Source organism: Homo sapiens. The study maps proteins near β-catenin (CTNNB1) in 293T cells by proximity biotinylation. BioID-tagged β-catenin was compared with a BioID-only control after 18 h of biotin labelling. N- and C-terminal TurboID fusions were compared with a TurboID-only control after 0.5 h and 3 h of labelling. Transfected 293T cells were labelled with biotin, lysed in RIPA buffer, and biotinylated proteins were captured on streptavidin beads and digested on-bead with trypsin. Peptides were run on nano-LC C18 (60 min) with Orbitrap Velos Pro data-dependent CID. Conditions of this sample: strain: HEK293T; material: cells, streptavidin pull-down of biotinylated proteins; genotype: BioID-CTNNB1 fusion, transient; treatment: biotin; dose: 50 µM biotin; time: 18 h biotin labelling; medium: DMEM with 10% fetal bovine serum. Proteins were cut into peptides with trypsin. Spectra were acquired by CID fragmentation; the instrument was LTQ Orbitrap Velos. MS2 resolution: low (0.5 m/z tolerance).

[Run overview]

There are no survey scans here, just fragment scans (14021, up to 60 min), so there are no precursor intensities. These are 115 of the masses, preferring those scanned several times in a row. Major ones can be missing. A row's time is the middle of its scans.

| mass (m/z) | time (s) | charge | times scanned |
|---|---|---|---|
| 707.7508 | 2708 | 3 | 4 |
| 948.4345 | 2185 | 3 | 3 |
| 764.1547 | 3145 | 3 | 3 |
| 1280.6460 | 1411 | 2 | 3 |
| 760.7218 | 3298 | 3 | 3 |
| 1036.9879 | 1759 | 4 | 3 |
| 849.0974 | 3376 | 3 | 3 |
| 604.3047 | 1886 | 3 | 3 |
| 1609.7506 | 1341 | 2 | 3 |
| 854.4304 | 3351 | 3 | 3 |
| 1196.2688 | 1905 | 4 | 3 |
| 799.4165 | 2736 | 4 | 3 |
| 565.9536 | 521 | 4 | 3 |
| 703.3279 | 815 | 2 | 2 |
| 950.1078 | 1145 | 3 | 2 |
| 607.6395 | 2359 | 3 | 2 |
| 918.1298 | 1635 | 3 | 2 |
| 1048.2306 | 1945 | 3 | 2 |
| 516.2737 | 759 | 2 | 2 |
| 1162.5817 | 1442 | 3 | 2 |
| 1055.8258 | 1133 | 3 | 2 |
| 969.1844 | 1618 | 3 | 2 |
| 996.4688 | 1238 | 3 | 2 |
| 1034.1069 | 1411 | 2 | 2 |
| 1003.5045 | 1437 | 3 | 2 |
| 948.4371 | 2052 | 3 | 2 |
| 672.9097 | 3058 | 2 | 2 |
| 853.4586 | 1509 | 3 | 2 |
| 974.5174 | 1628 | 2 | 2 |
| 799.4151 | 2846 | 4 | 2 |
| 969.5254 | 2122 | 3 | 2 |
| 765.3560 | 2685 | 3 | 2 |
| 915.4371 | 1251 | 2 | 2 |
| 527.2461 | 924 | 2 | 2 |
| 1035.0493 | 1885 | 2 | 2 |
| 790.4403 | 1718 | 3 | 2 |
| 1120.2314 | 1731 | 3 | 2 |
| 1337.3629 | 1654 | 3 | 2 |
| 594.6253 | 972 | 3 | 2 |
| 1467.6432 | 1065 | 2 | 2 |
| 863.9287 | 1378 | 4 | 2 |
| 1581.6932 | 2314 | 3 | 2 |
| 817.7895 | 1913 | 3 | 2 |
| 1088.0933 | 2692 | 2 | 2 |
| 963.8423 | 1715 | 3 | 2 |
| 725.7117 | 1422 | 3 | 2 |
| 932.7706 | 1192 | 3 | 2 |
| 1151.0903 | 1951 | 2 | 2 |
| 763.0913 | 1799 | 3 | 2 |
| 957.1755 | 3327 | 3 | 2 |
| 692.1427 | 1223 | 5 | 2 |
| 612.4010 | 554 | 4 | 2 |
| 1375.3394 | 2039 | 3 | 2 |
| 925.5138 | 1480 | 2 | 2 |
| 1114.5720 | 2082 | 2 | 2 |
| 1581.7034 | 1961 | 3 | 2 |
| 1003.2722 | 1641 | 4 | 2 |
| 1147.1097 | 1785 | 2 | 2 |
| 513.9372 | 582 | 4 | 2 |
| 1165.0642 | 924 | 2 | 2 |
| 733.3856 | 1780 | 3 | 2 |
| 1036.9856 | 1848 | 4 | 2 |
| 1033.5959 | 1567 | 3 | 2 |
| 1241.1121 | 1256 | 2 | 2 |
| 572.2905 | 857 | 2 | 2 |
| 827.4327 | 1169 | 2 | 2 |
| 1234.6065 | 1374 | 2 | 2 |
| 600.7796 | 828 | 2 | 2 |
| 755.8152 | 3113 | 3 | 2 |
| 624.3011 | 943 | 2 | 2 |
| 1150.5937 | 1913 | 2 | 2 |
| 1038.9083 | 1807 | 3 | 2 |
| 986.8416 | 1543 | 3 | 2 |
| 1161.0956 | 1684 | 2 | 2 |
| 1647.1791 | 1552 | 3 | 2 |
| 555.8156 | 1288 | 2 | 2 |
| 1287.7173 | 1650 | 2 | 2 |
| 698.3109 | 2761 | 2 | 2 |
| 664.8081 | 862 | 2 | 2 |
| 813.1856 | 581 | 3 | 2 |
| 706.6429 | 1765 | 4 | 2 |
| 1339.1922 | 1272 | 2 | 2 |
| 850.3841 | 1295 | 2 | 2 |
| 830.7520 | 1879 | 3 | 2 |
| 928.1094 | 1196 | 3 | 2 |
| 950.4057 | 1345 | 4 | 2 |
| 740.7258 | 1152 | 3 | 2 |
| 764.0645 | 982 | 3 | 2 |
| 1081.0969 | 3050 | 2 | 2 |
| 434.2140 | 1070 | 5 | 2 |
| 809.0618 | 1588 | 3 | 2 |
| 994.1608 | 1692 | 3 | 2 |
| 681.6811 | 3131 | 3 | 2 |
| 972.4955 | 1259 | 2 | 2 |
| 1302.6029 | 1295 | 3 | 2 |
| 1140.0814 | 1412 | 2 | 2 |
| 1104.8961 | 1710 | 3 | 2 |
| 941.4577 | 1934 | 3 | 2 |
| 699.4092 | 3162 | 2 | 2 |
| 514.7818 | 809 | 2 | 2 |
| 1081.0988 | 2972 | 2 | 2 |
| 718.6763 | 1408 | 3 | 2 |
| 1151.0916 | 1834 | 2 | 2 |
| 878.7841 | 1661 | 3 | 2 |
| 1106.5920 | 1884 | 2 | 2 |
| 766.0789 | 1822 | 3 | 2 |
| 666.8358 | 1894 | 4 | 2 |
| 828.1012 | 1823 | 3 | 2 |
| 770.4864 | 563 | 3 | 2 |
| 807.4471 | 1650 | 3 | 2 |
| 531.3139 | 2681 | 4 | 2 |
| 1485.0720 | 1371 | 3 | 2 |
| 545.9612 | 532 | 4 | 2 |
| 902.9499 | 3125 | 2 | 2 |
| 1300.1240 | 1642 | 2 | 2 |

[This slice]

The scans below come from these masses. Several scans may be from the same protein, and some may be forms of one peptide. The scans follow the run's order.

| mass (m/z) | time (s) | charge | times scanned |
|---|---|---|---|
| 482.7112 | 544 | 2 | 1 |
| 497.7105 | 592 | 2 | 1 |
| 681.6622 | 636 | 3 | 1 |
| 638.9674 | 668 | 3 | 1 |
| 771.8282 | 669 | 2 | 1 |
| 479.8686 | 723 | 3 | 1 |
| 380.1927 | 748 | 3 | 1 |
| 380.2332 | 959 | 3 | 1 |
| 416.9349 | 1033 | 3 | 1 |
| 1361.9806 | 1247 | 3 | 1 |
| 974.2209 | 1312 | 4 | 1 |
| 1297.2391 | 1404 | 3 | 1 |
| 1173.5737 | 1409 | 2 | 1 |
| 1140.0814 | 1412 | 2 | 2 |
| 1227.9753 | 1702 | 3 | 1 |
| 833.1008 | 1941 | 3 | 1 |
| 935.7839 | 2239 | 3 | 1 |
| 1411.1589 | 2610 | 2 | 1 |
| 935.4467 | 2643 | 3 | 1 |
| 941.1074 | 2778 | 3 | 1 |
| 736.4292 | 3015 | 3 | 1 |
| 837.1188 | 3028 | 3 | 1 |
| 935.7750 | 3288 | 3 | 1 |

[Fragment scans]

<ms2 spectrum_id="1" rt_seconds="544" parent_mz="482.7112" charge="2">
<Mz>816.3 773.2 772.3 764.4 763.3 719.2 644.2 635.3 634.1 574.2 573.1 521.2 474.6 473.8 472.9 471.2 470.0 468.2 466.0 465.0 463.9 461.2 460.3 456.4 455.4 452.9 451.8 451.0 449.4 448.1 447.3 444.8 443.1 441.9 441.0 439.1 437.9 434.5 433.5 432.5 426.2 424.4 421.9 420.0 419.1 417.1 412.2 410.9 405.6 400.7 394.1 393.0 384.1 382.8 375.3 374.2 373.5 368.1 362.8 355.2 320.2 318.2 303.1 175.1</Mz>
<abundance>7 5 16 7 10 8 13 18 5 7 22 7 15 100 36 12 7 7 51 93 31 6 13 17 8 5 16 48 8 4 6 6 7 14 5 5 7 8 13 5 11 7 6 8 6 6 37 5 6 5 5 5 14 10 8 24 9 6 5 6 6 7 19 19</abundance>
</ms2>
Candidate peptides:
1. EAENM[+15.9949]AQR | high, 99%
Interpreted peaks: 175.1 (y1) | 303.1 (y2) | 374.2 (y3) | 521.2 (y4) | 635.3 (y5) | 382.8 (y6^2) | 426.2 (b4-H2O) | 573.1 (b5-H2O) | 644.2 (b6-H2O) | 772.3 (b7-H2O) | 473.8 (prec-H2O^2) | 375.3 (y3+i)

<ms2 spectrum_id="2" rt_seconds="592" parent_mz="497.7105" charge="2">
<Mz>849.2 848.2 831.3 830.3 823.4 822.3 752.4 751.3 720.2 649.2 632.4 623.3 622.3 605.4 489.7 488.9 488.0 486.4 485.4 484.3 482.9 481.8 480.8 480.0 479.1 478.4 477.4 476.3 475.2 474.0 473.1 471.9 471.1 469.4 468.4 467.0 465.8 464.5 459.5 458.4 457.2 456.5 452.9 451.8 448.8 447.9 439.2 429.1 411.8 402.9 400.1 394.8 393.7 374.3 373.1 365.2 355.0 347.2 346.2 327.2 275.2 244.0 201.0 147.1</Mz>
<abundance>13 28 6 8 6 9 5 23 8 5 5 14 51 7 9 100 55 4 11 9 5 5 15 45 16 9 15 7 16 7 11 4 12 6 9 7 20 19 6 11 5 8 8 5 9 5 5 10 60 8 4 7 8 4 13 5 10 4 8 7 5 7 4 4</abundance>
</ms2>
Candidate peptides:
1. GDAEEM[+15.9949]AQK | high, 99%
Interpreted peaks: 147.1 (y1) | 275.2 (y2) | 346.2 (y3) | 622.3 (y5) | 751.3 (y6) | 822.3 (y7) | 411.8 (y7^2) | 244.0 (b3) | 373.1 (b4) | 649.2 (b6) | 720.2 (b7) | 848.2 (b8) | 355.0 (b4-H2O) | 830.3 (b8-H2O) | 488.9 (prec-H2O^2) | 623.3 (y5+i) | 752.4 (y6+i) | 823.4 (y7+i) | 849.2 (b8+i)

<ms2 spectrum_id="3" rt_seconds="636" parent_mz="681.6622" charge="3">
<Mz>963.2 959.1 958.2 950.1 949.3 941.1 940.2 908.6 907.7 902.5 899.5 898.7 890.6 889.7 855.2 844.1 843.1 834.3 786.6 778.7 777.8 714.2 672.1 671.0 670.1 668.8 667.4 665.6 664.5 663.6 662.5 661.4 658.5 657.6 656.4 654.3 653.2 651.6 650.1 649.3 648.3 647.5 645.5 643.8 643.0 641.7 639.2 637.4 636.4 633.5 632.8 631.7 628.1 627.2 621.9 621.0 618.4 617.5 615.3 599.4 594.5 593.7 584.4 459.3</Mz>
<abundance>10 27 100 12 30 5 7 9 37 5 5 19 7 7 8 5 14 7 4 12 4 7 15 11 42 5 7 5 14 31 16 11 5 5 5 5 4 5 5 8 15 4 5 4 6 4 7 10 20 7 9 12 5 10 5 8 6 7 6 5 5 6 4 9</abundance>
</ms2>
Candidate peptides:
1. KTEEERPQETTNQHSTK | high, 99%
Interpreted peaks: 778.7 (y13^2) | 843.1 (y14^2) | 907.7 (y15^2) | 958.2 (y16^2) | 898.7 (b15^2 or y15-H2O^2)

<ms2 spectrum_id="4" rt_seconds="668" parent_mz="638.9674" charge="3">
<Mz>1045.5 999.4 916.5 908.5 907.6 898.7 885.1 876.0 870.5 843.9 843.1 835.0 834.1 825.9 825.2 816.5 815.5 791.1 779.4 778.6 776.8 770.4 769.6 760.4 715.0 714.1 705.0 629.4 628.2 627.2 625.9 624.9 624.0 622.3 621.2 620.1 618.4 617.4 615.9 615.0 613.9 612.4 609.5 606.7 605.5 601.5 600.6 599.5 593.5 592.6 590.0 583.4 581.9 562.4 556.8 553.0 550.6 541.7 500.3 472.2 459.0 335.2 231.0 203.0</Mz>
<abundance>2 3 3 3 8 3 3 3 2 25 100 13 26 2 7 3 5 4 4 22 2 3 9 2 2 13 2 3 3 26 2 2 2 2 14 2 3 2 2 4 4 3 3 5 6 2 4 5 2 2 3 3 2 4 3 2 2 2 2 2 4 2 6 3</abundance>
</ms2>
Compared with scan 3, this peptide measures about 128.08 Da lighter. Shared peaks include scan 3's y13^2, y14^2 and y15^2.
Candidate peptides:
1. TEEERPQETTNQHSTK | high, 99%
Interpreted peaks: 335.2 (y3) | 472.2 (y4) | 815.5 (y7) | 916.5 (y8) | 459.0 (y8^2) | 1045.5 (y9) | 778.6 (y13^2) | 843.1 (y14^2) | 907.6 (y15^2) | 870.5 (b7) | 999.4 (b8) | 885.1 (b15^2) | 769.6 (y13-H2O^2) | 203.0 (a2) | 627.2 (b5-H2O or y11-H2O^2) | 714.1 (y12^2 or y6) | 834.1 (y14-H2O^2 or b14^2) | 816.5 (y7+i)

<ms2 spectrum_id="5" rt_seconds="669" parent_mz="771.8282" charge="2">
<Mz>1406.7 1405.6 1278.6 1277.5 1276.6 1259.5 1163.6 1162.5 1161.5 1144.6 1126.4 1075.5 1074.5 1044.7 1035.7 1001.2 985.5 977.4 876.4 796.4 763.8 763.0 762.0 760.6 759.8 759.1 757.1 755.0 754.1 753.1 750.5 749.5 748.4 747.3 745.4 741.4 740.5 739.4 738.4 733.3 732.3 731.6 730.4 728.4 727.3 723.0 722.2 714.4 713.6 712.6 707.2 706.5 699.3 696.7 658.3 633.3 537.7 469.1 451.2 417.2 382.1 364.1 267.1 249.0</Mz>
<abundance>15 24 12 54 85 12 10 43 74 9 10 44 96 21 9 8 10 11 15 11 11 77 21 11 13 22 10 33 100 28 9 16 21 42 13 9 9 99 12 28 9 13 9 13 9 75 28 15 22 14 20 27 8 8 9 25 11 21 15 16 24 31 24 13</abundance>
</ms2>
Candidate peptides:
1. HEDSPTENSEQGGR | high, 99%
Interpreted peaks: 417.2 (y4) | 633.3 (y6) | 747.3 (y7) | 876.4 (y8) | 977.4 (y9) | 1074.5 (y10) | 537.7 (y10^2) | 1161.5 (y11) | 1276.6 (y12) | 1405.6 (y13) | 267.1 (b2) | 382.1 (b3) | 469.1 (b4) | 796.4 (b7) | 1126.4 (b10) | 1259.5 (y12-NH3) | 249.0 (b2-H2O) | 364.1 (b3-H2O) | 451.2 (b4-H2O) | 763.0 (prec-H2O^2) | 748.4 (y7+i) | 1075.5 (y10+i) | 1162.5 (y11+i) | 1277.5 (y12+i) | 1406.7 (y13+i)

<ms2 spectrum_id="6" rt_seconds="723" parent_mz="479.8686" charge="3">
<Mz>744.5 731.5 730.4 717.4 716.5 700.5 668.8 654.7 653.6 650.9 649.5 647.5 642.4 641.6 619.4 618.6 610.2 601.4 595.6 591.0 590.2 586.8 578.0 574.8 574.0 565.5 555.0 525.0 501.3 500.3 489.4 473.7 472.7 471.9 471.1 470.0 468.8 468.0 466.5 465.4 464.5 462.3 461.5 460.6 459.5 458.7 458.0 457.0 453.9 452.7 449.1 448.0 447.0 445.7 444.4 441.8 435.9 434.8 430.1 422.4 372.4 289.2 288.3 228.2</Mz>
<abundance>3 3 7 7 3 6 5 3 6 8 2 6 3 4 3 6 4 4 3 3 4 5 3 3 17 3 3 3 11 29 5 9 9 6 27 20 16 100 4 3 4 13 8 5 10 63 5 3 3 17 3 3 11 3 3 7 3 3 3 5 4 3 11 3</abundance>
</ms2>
Candidate peptides: not identified

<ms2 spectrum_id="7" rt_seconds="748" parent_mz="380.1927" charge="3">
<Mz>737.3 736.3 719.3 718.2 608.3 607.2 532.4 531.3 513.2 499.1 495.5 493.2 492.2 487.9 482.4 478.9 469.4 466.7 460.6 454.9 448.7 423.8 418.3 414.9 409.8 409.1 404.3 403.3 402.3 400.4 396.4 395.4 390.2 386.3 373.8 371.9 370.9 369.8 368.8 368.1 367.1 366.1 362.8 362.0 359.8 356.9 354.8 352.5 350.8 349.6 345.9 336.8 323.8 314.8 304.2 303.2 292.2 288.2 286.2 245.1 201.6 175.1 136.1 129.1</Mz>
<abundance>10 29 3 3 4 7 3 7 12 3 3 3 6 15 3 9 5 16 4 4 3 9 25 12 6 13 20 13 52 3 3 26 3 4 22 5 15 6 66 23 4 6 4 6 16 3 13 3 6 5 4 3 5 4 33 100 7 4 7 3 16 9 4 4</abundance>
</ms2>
Candidate peptides:
1. YKAEDEVQR with an M+1 precursor | fairly high, 90%
2. QQHVEDVQR | very low, 5%
More than one peptide fits the precursor and some of the fragments.
Interpreted peaks under the best match: 175.1 (y1) | 303.2 (y2) | 402.3 (y3) | 201.6 (y3^2) | 531.3 (y4) | 323.8 (y5^2) | 423.8 (y7^2) | 487.9 (y8^2) | 292.2 (b2) | 492.2 (b4) | 607.2 (b5) | 736.3 (b6) | 368.8 (b6^2) | 418.3 (b7^2) | 286.2 (y2-NH3) | 513.2 (y4-H2O) | 414.9 (y7-H2O^2) | 478.9 (y8-H2O^2) | 359.8 (b6-H2O^2) | 403.3 (y3+i) | 532.4 (y4+i) | 608.3 (b5+i) | 737.3 (b6+i)

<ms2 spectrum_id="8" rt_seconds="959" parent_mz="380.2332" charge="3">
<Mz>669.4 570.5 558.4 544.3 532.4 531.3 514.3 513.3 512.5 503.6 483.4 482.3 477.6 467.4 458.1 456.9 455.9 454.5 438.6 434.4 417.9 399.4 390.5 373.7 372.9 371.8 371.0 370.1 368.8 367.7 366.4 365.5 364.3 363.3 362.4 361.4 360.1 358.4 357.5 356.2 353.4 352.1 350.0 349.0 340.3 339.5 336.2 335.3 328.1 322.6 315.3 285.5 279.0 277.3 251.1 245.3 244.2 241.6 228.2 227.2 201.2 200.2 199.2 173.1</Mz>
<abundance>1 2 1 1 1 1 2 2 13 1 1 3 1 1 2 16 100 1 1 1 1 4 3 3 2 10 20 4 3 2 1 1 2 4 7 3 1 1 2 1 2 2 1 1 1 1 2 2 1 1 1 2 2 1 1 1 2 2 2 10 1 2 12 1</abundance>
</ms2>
Candidate peptides:
1. LLLERSHAAK with an M+1 precursor | medium, 80%
Interpreted peaks: 455.9 (y8^2) | 227.2 (b2) | 199.2 (a2)

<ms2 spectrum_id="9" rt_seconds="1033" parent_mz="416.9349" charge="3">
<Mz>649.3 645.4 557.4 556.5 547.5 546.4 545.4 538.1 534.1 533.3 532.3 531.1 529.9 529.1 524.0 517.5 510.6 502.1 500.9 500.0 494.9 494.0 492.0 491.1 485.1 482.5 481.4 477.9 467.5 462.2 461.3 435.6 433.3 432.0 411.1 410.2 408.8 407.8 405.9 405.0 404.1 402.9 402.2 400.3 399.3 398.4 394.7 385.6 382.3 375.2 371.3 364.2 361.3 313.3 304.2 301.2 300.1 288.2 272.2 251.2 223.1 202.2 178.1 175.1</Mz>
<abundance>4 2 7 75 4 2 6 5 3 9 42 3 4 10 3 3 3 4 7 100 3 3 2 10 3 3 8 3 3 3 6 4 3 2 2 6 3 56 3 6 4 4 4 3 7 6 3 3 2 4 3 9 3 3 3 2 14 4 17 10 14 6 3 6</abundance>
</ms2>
Candidate peptides:
1. HILSQLLRLR | high, 99%
Interpreted peaks: 175.1 (y1) | 288.2 (y2) | 500.0 (y8^2) | 556.5 (y9^2) | 251.2 (b2) | 364.2 (b3) | 481.4 (b8^2) | 491.1 (y8-H2O^2) | 529.1 (b9-H2O^2) | 223.1 (a2)

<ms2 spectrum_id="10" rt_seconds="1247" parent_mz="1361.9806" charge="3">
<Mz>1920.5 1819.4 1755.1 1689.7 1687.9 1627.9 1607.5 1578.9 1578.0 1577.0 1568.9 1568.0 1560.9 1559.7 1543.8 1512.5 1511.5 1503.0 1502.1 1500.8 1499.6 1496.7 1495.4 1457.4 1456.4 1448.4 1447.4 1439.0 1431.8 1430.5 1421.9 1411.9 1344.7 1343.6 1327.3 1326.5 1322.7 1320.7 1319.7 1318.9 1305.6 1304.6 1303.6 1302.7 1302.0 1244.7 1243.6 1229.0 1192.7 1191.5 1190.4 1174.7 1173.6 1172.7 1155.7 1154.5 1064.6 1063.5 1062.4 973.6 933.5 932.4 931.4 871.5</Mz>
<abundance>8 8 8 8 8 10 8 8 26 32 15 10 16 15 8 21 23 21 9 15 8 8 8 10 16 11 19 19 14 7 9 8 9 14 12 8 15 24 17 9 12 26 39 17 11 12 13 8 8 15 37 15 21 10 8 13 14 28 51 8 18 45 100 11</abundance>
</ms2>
Candidate peptides:
1. TQHEEFVTSLAQQQQQQQQQQQQLQMPQMEAEVK with an M+1 precursor | very low, 20%
2. TQHEEFVTSLAQQQQQQQ[+0.9840]QQQQQLQMPQMEAEVK | very low, 10%
3. TQHEEFVTSLAQQQQQQ[+0.9840]QQQQQQLQMPQMEAEVK | very low, 10%
4. TQHEEFVTSLAQQQQQQQQ[+0.9840]QQQQLQMPQMEAEVK | very low, 10%
Interpreted peaks under the best match: 931.4 (y8) | 1062.4 (y9) | 1190.4 (y10) | 1303.6 (y11) | 1431.8 (y12) | 1559.7 (y13) | 1687.9 (y14) | 1229.0 (y20^2) | 1456.4 (y24^2) | 871.5 (b7) | 1172.7 (b10) | 1243.6 (b11) | 1499.6 (b13) | 1326.5 (b22^2) | 1577.0 (b26^2) | 1689.7 (b28^2) | 1755.1 (b29^2) | 1819.4 (b30^2) | 1154.5 (b10-H2O) | 1343.6 (a12) | 1447.4 (b24^2 or y24-H2O^2) | 932.4 (y8+i) | 1063.5 (y9+i) | 1155.7 (b10-H2O+i) | 1191.5 (y10+i) | 1244.7 (b11+i) | 1304.6 (y11+i) | 1560.9 (y13+i)

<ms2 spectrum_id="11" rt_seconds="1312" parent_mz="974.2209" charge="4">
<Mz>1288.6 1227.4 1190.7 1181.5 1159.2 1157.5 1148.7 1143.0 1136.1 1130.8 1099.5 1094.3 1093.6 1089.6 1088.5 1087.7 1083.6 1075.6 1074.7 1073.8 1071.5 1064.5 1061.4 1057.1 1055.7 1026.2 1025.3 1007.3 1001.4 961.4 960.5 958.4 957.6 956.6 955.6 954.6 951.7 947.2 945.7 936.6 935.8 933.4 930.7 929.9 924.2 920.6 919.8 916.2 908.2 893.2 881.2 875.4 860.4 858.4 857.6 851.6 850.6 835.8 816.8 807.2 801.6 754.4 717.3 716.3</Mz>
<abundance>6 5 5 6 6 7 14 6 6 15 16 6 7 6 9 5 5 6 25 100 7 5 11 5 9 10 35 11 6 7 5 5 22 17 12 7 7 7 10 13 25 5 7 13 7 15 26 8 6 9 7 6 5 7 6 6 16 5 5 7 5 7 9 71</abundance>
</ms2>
Candidate peptides:
1. GDDYFNYNVQQTSTNPPLPEPGYFTKPPIAAHASR with an M+1 precursor | low, 50%
2. GDDYFNYNVQQTSTN[+0.9840]PPLPEPGYFTKPPIAAHASR | very low, 10%
Interpreted peaks under the best match: 1148.7 (y11) | 1025.3 (y19^2) | 1073.8 (y20^2) | 716.3 (y20^3) | 1130.8 (y21^2) | 850.6 (y24^3) | 1007.3 (y28^3) | 1061.4 (y29^3) | 1099.5 (y30^3) | 875.4 (b7) | 1088.5 (b9) | 919.8 (y9 or y17^2) | 1089.6 (b9+i)

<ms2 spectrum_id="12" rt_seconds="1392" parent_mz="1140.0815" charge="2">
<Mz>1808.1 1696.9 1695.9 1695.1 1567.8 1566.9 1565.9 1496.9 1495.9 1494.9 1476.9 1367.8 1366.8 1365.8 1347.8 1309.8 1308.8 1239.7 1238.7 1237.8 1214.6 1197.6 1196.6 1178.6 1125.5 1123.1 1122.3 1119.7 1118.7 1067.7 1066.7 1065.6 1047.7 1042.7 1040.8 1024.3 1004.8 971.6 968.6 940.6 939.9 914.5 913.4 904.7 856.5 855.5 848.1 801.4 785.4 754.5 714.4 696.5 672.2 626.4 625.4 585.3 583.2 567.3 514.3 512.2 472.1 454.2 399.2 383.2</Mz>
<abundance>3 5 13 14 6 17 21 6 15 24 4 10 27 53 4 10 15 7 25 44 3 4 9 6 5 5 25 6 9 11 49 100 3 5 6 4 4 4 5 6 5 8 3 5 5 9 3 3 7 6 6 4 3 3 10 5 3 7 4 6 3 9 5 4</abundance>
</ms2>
Candidate peptides:
1. EAAEAIEAEGATAPLTELLHSR | high, 99%
Interpreted peaks: 399.2 (y3) | 512.2 (y4) | 625.4 (y5) | 754.5 (y6) | 855.5 (y7) | 968.6 (y8) | 1065.6 (y9) | 1237.8 (y11) | 1308.8 (y12) | 1365.8 (y13) | 1494.9 (y14) | 1565.9 (y15) | 1695.1 (y16) | 848.1 (y16^2) | 1808.1 (y17) | 904.7 (y17^2) | 1004.8 (y19^2) | 472.1 (b5) | 585.3 (b6) | 714.4 (b7) | 785.4 (b8) | 914.5 (b9) | 971.6 (b10) | 1214.6 (b13) | 1047.7 (y9-H2O) | 1118.7 (y10-H2O) | 1347.8 (y13-H2O) | 1476.9 (y14-H2O) | 383.2 (b4-H2O) | 454.2 (b5-H2O) | 567.3 (b6-H2O) | 696.5 (b7-H2O) | 1125.5 (b12-H2O) | 1196.6 (b13-H2O) | 626.4 (y5+i) | 856.5 (y7+i) | 1066.7 (y9+i) | 1197.6 (b13-H2O+i) | 1238.7 (y11+i) | 1309.8 (y12+i) | 1366.8 (y13+i) | 1495.9 (y14+i) | 1566.9 (y15+i) | 1695.9 (y16+i)

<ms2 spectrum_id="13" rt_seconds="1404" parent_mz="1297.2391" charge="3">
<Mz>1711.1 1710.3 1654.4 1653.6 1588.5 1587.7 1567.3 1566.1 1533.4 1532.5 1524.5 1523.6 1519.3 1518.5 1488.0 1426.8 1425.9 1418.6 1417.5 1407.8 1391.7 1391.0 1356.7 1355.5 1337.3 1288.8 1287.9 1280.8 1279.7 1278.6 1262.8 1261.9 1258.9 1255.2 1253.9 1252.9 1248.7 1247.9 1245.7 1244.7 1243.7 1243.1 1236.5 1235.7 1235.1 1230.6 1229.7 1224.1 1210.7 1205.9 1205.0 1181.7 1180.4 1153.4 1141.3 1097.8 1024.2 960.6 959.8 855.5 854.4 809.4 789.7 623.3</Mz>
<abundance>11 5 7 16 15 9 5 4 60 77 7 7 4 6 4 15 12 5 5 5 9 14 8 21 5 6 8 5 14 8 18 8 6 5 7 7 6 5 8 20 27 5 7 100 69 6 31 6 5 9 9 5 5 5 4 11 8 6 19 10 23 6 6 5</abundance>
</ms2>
Candidate peptides:
1. DAPWNNQPDAAWN[+0.9840]SQFEGPWNSQHEQPPWGGGQR | very low, 30%
2. DAPWNNQPDAAWNSQFEGPWNSQHEQPPWGGGQR with an M+1 precursor | very low, 15%
3. DAPWNNQPDAAWNSQFEGPWN[+0.9840]SQHEQPPWGGGQR | very low, 15%
4. DAPWNNQPDAAWNSQFEGPWNSQ[+0.9840]HEQPPWGGGQR | very low, 10%
Interpreted peaks under the best match: 854.4 (y8) | 959.8 (y17^2) | 1024.2 (y18^2) | 1097.8 (y19^2) | 1262.8 (y22^2) | 1355.5 (y23^2) | 1391.0 (y24^2) | 1426.8 (y25^2) | 1532.5 (y27^2) | 1653.6 (y29^2) | 1711.1 (y30^2) | 1235.1 (y32^3) | 1180.4 (b11) | 1567.3 (b27^2) | 1587.7 (y28-H2O^2) | 1205.0 (y21^2 or b21-H2O^2) | 855.5 (y8+i)

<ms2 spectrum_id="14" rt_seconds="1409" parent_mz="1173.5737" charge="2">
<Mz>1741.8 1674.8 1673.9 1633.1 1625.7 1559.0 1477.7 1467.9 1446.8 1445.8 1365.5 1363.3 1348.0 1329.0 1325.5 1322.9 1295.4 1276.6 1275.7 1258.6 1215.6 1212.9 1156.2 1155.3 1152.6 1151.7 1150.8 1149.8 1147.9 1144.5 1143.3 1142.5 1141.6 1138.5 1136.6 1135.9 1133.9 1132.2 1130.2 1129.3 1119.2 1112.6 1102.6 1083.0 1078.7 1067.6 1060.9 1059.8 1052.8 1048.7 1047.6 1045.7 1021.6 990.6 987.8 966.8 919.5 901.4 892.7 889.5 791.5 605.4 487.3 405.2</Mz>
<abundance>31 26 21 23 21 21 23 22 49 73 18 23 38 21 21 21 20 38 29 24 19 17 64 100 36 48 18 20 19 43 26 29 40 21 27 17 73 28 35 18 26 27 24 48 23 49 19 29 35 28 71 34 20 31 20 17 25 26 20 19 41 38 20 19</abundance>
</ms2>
Candidate peptides:
1. AWNETADLGLDIGAQGEPLGYR | high, 99%
Interpreted peaks: 605.4 (y5) | 791.5 (y7) | 919.5 (y8) | 990.6 (y9) | 1047.6 (y10) | 1275.7 (y12) | 1445.8 (y14) | 1559.0 (y15) | 1673.9 (y16) | 901.4 (b8) | 1741.8 (b17) | 1048.7 (y10+i) | 1446.8 (y14+i) | 1674.8 (y16+i)

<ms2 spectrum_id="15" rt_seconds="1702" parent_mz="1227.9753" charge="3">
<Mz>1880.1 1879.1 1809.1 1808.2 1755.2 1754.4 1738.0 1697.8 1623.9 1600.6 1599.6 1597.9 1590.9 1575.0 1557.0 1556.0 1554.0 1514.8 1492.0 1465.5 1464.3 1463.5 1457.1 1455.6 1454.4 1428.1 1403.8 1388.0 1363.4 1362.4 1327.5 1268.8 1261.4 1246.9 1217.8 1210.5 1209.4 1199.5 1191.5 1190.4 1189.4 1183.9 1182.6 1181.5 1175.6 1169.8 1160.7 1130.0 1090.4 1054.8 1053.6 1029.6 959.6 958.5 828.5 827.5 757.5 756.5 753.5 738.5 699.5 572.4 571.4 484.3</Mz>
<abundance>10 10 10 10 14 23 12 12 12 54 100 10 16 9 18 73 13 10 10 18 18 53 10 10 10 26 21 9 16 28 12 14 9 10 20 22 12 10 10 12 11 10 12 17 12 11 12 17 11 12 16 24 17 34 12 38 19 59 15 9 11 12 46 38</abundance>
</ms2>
Candidate peptides:
1. AQAALQAVNSVQSGN[+0.9840]LALAASAAAVDAGMAMAGQSPVLR | low, 55%
2. AQAALQAVNSVQ[+0.9840]SGNLALAASAAAVDAGMAMAGQSPVLR | very low, 25%
3. AQAALQAVN[+0.9840]SVQSGNLALAASAAAVDAGMAMAGQSPVLR | very low, 5%
Localization is not certain.
Interpreted peaks under the best match: 484.3 (y4) | 571.4 (y5) | 699.5 (y6) | 756.5 (y7) | 827.5 (y8) | 958.5 (y9) | 1029.6 (y10) | 1160.7 (y11) | 1217.8 (y12) | 1403.8 (y14) | 1465.5 (y31^2) | 1514.8 (y32^2) | 753.5 (b8) | 1053.6 (b11) | 1181.5 (b12) | 1738.0 (b18) | 1090.4 (b24^2) | 1428.1 (b31^2) | 1463.5 (b32^2) | 1556.0 (b34^2) | 1599.6 (b35^2) | 1754.4 (b38^2) | 1590.9 (b35-H2O^2) | 572.4 (y5+i) | 757.5 (y7+i) | 828.5 (y8+i) | 959.6 (y9+i) | 1182.6 (b12+i)

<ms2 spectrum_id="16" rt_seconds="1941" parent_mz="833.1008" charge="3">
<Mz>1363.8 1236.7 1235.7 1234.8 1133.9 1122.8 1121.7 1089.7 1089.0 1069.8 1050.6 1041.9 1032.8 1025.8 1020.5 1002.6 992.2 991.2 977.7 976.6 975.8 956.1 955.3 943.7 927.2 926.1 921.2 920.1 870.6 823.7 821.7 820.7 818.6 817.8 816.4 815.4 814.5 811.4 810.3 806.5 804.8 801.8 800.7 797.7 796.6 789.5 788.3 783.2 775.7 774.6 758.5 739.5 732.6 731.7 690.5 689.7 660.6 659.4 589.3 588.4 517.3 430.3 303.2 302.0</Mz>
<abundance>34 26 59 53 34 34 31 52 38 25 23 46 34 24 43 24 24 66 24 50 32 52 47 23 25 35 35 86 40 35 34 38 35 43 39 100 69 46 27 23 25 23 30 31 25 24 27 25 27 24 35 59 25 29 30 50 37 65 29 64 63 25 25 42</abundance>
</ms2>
Candidate peptides:
1. MSEQIFTNVTQVVDFVAATLQR | fairly high, 90%
Interpreted peaks: 517.3 (y4) | 588.4 (y5) | 659.4 (y6) | 758.5 (y7) | 1020.5 (y9) | 955.3 (y17^2) | 1050.6 (b9) | 689.7 (b12^2) | 739.5 (b13^2) | 870.6 (b15^2) | 920.1 (b16^2) | 991.2 (b18^2) | 1041.9 (b19^2) | 1002.6 (y9-H2O or y18-H2O^2) | 660.6 (y6+i)

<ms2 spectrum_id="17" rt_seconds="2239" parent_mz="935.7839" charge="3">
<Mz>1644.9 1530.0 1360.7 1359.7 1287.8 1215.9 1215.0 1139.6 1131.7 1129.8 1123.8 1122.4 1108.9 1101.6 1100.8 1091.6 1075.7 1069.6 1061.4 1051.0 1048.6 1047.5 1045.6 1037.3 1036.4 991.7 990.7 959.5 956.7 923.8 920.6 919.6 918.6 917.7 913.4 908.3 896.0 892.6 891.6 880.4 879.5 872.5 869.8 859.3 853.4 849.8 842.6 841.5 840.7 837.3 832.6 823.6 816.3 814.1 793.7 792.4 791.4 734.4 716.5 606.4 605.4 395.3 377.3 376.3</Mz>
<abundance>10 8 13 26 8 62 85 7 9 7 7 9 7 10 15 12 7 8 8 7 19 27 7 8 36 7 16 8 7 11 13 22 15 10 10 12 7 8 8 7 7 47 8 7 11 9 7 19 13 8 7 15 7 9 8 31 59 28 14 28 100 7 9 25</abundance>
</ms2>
Candidate peptides:
1. TEPMAWNETADLGLDIGAQGEPLGYR with an M+1 precursor | low, 50%
2. TEPMAWN[+0.9840]ETADLGLDIGAQGEPLGYR | very low, 25%
A deamidated peptide is hard to tell from a heavier isotope of the unmodified one.
Interpreted peaks under the best match: 395.3 (y3) | 605.4 (y5) | 734.4 (y6) | 791.4 (y7) | 919.6 (y8) | 990.7 (y9) | 1047.5 (y10) | 837.3 (y16^2) | 872.5 (y17^2) | 923.8 (y18^2) | 1287.8 (y24^2) | 959.5 (b8) | 1359.7 (b12) | 879.5 (b16^2) | 908.3 (b17^2) | 1036.4 (b20^2) | 1100.8 (b21^2) | 814.1 (b15-H2O^2) | 1091.6 (b21-H2O^2) | 716.5 (y6-H2O or b6) | 606.4 (y5+i) | 792.4 (y7+i) | 920.6 (y8+i) | 991.7 (y9+i) | 1048.6 (y10+i) | 1360.7 (b12+i)

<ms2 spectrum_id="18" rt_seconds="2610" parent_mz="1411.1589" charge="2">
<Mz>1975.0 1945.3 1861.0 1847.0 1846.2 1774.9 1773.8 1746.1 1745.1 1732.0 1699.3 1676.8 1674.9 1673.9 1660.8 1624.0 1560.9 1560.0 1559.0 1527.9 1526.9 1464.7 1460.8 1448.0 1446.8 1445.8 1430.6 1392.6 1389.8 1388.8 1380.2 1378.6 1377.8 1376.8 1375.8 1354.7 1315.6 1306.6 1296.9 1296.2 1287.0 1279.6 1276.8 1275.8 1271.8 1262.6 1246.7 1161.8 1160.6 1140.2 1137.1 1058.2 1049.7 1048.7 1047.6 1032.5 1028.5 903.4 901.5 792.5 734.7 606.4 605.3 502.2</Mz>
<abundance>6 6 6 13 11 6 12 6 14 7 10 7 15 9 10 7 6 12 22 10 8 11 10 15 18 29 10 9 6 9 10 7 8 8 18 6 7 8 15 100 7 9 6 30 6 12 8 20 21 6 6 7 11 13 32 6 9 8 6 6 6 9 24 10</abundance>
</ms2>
Candidate peptides:
1. TEPM[+15.9949]AWNETADLGLDIGAQ[+0.9840]GEPLGYR | very low, 35%
2. TEPM[+15.9949]AWNETADLGLDIGAQGEPLGYR with an M+1 precursor | very low, 30%
Interpreted peaks under the best match: 605.3 (y5) | 734.7 (y6) | 1674.9 (y16) | 1296.2 (y24^2) | 1262.6 (b11) | 1375.8 (b12) | 1660.8 (b15) | 1773.8 (b16) | 903.4 (y8-NH3) | 1527.9 (b14-H2O) | 606.4 (y5+i) | 1376.8 (b12+i) | 1774.9 (b16+i)

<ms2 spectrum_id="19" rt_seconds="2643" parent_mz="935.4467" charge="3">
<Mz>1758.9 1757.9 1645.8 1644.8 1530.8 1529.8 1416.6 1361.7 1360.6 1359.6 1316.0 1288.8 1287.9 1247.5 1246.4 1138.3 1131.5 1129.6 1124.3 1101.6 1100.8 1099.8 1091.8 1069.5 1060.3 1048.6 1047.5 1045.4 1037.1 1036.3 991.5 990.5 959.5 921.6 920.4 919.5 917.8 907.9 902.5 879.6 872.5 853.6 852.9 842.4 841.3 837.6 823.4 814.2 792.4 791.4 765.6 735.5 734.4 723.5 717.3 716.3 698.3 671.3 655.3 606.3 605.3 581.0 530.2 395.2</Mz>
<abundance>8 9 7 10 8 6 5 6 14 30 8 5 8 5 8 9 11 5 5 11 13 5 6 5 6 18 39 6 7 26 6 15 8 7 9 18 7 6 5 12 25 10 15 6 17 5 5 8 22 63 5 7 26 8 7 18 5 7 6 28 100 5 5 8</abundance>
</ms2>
Against scan 14, the neutral mass is about 458.19 Da heavier. The peaks in common include that scan's y5, y7, y8, y9 and y10. Shifted by that mass: scan 14's b8 to 1359.6 (b12 here).
Candidate peptides:
1. TEPMAWNETADLGLDIGAQGEPLGYR | high, 99%
Interpreted peaks: 395.2 (y3) | 605.3 (y5) | 734.4 (y6) | 791.4 (y7) | 919.5 (y8) | 990.5 (y9) | 1047.5 (y10) | 581.0 (y11^2) | 723.5 (y14^2) | 837.6 (y16^2) | 1138.3 (y21^2) | 1287.9 (y24^2) | 530.2 (b5) | 716.3 (b6) | 959.5 (b8) | 1131.5 (b10) | 1246.4 (b11) | 1359.6 (b12) | 1416.6 (b13) | 1529.8 (b14) | 765.6 (b14^2) | 1644.8 (b15) | 1757.9 (b16) | 879.6 (b16^2) | 907.9 (b17^2) | 1100.8 (b21^2) | 902.5 (y8-NH3) | 698.3 (b6-H2O) | 1036.3 (b20^2 or y20-H2O^2) | 606.3 (y5+i) | 735.5 (y6+i) | 792.4 (y7+i) | 920.4 (y8+i) | 991.5 (y9+i) | 1048.6 (y10+i) | 1247.5 (b11+i) | 1360.6 (b12+i) | 1645.8 (b15+i) | 1758.9 (b16+i)

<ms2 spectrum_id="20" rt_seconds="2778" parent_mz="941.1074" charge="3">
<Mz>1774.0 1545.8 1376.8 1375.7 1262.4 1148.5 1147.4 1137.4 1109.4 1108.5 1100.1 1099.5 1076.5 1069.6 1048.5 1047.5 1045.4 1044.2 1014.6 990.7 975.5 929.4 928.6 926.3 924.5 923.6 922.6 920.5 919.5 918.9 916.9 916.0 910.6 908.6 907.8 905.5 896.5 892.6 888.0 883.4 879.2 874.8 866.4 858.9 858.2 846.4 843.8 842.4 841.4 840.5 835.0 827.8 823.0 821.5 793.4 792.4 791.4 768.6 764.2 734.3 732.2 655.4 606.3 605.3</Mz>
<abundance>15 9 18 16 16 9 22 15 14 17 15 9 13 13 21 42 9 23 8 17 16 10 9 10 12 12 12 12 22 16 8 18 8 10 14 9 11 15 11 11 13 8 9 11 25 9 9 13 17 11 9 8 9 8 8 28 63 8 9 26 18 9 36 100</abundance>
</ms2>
Candidate peptides:
1. TEPM[+15.9949]AWNETADLGLDIGAQGEPLGYR with an M+1 precursor | fairly high, 90%
Interpreted peaks: 605.3 (y5) | 734.3 (y6) | 791.4 (y7) | 919.5 (y8) | 1047.5 (y10) | 732.2 (b6) | 846.4 (b7) | 975.5 (b8) | 1076.5 (b9) | 1147.4 (b10) | 1262.4 (b11) | 1375.7 (b12) | 1545.8 (b14) | 916.0 (b17^2) | 1044.2 (b20^2) | 1108.5 (b21^2) | 1099.5 (b21-H2O^2) | 606.3 (y5+i) | 792.4 (y7+i) | 920.5 (y8+i) | 1048.5 (y10+i) | 1148.5 (b10+i)

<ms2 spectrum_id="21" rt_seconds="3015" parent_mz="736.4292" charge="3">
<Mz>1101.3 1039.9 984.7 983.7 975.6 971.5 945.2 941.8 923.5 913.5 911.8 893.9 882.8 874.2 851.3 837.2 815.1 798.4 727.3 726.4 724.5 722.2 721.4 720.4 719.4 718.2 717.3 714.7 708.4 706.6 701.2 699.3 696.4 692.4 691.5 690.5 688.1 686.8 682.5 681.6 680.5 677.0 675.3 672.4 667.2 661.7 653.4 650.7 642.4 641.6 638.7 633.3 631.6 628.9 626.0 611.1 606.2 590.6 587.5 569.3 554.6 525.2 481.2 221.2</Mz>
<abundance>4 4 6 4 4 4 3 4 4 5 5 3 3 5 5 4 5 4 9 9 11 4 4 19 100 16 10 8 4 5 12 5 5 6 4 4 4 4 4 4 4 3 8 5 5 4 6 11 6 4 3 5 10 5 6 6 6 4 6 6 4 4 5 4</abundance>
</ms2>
Candidate peptides: no peptide assigned

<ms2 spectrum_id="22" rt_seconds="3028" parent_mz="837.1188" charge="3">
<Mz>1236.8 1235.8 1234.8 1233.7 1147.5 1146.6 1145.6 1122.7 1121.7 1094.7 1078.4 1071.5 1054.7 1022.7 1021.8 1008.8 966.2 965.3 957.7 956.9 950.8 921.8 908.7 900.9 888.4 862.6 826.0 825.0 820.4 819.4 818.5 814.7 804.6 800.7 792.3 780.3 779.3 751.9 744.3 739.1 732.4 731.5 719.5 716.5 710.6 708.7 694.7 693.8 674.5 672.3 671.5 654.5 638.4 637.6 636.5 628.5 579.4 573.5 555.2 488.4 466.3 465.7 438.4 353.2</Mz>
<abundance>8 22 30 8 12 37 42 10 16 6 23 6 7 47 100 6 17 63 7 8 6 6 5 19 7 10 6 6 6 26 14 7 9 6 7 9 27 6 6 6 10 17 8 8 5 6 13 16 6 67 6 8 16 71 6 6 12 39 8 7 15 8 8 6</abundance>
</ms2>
Candidate peptides:
1. IIHTDIKPEN[+0.9840]ILLSVNEQYIR | low, 55%
2. IIHTDIKPENILLSVNEQYIR with an M+1 precursor | very low, 25%
A deamidated peptide is hard to tell from a heavier isotope of the unmodified one.
Interpreted peaks under the best match: 579.4 (y4) | 1008.8 (y8) | 1121.7 (y9) | 1234.8 (y10) | 674.5 (y11^2) | 779.3 (b20^3) | 804.6 (b7-NH3 or y6-H2O) | 1122.7 (y9+i) | 1235.8 (y10+i)

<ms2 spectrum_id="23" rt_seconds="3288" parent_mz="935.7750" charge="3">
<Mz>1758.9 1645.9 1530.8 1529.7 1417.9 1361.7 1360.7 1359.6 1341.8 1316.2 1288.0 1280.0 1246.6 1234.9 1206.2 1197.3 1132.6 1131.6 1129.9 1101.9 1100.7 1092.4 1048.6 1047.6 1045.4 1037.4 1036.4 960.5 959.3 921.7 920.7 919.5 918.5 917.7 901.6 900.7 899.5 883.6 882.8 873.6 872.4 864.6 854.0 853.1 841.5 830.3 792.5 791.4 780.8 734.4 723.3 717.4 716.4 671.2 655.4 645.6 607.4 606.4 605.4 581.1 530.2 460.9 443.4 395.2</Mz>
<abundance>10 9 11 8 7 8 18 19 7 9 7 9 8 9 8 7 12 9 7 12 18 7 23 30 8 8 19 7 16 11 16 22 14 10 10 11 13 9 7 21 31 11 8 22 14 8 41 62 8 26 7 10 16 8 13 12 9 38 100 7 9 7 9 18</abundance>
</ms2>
Candidate peptides:
1. TEPMAWNETADLGLDIGAQ[+0.9840]GEPLGYR | low, 40%
2. TEPMAWNETADLGLDIGAQGEPLGYR with an M+1 precursor | very low, 5%
A deamidated peptide is hard to tell from a heavier isotope of the unmodified one.
Interpreted peaks under the best match: 395.2 (y3) | 605.4 (y5) | 734.4 (y6) | 791.4 (y7) | 460.9 (y8^2) | 1048.6 (y10) | 780.8 (y15^2) | 1045.4 (y20^2) | 1288.0 (y24^2) | 530.2 (b5) | 830.3 (b7) | 959.3 (b8) | 1131.6 (b10) | 1246.6 (b11) | 1359.6 (b12) | 1529.7 (b14) | 1206.2 (b23^2) | 1234.9 (b24^2) | 1316.2 (b25^2) | 864.6 (y17-H2O^2) | 1197.3 (b23-H2O^2) | 716.4 (b6 or y6-H2O) | 606.4 (y5+i) | 960.5 (b8+i) | 1360.7 (b12+i)

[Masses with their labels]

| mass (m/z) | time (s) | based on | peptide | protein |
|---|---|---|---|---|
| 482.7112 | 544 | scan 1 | EAENM[+15.9949]AQR | TFIP11 |
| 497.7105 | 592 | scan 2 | GDAEEM[+15.9949]AQK | EPB41L2 |
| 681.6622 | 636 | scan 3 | KTEEERPQETTNQHSTK | PCF11 |
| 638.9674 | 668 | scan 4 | TEEERPQETTNQHSTK | PCF11 |
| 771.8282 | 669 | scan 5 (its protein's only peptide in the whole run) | HEDSPTENSEQGGR | PPP1R13B (rests on one peptide) |
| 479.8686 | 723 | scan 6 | unassigned | - |
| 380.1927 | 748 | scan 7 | YKAEDEVQR with an M+1 precursor | HSPA1A (or a close relative) |
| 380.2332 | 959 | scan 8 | LLLERSHAAK with an M+1 precursor (uncertain) | - |
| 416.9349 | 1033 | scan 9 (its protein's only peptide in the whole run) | HILSQLLRLR | TTF2 (rests on one peptide) |
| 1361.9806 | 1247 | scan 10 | TQHEEFVTSLAQQQQQQQQQQQQLQMPQMEAEVK with an M+1 precursor (only a guess) | CHERP, if the peptide is right |
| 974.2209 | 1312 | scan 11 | GDDYFNYNVQQTSTNPPLPEPGYFTKPPIAAHASR with an M+1 precursor (uncertain) | RANBP2, if the peptide is right |
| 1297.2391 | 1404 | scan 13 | DAPWNNQPDAAWN[+0.9840]SQFEGPWNSQHEQPPWGGGQR (only a guess) | CHERP, if the peptide is right |
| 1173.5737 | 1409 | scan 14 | AWNETADLGLDIGAQGEPLGYR | CTNNB1 |
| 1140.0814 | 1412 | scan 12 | EAAEAIEAEGATAPLTELLHSR | CTNNB1 |
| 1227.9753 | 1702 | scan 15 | AQAALQAVNSVQSGN[+0.9840]LALAASAAAVDAGMAMAGQSPVLR (site uncertain) | PTBP1 |
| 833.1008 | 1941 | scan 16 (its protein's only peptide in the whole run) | MSEQIFTNVTQVVDFVAATLQR | TANGO6 (rests on one peptide) |
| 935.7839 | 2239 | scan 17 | TEPMAWNETADLGLDIGAQGEPLGYR with an M+1 precursor (only a guess) | CTNNB1, if the peptide is right |
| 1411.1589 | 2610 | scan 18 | TEPM[+15.9949]AWNETADLGLDIGAQ[+0.9840]GEPLGYR (only a guess) | CTNNB1, if the peptide is right |
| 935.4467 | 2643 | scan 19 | TEPMAWNETADLGLDIGAQGEPLGYR | CTNNB1 |
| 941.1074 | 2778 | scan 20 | TEPM[+15.9949]AWNETADLGLDIGAQGEPLGYR with an M+1 precursor | CTNNB1 |
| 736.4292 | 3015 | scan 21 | unassigned | - |
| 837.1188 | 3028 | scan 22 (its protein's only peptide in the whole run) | IIHTDIKPEN[+0.9840]ILLSVNEQYIR (uncertain) | SRPK1, if the peptide is right (rests on one peptide) |
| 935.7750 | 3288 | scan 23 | TEPMAWNETADLGLDIGAQ[+0.9840]GEPLGYR (only a guess) | CTNNB1, if the peptide is right |

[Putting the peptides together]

- Scans 3 and 4: 2 peptides of Pre-mRNA cleavage complex 2 protein Pcf11 (PCF11, O94913). These scans cover residues 560-576 of its 1555 residues.
- Scans 12, 14, 19 and 20: 3 peptides of Catenin beta-1 (CTNNB1, P35222). These scans cover residues 626-647 and 685-710 of its 781 residues. Scans 17, 18 and 23 may belong here too.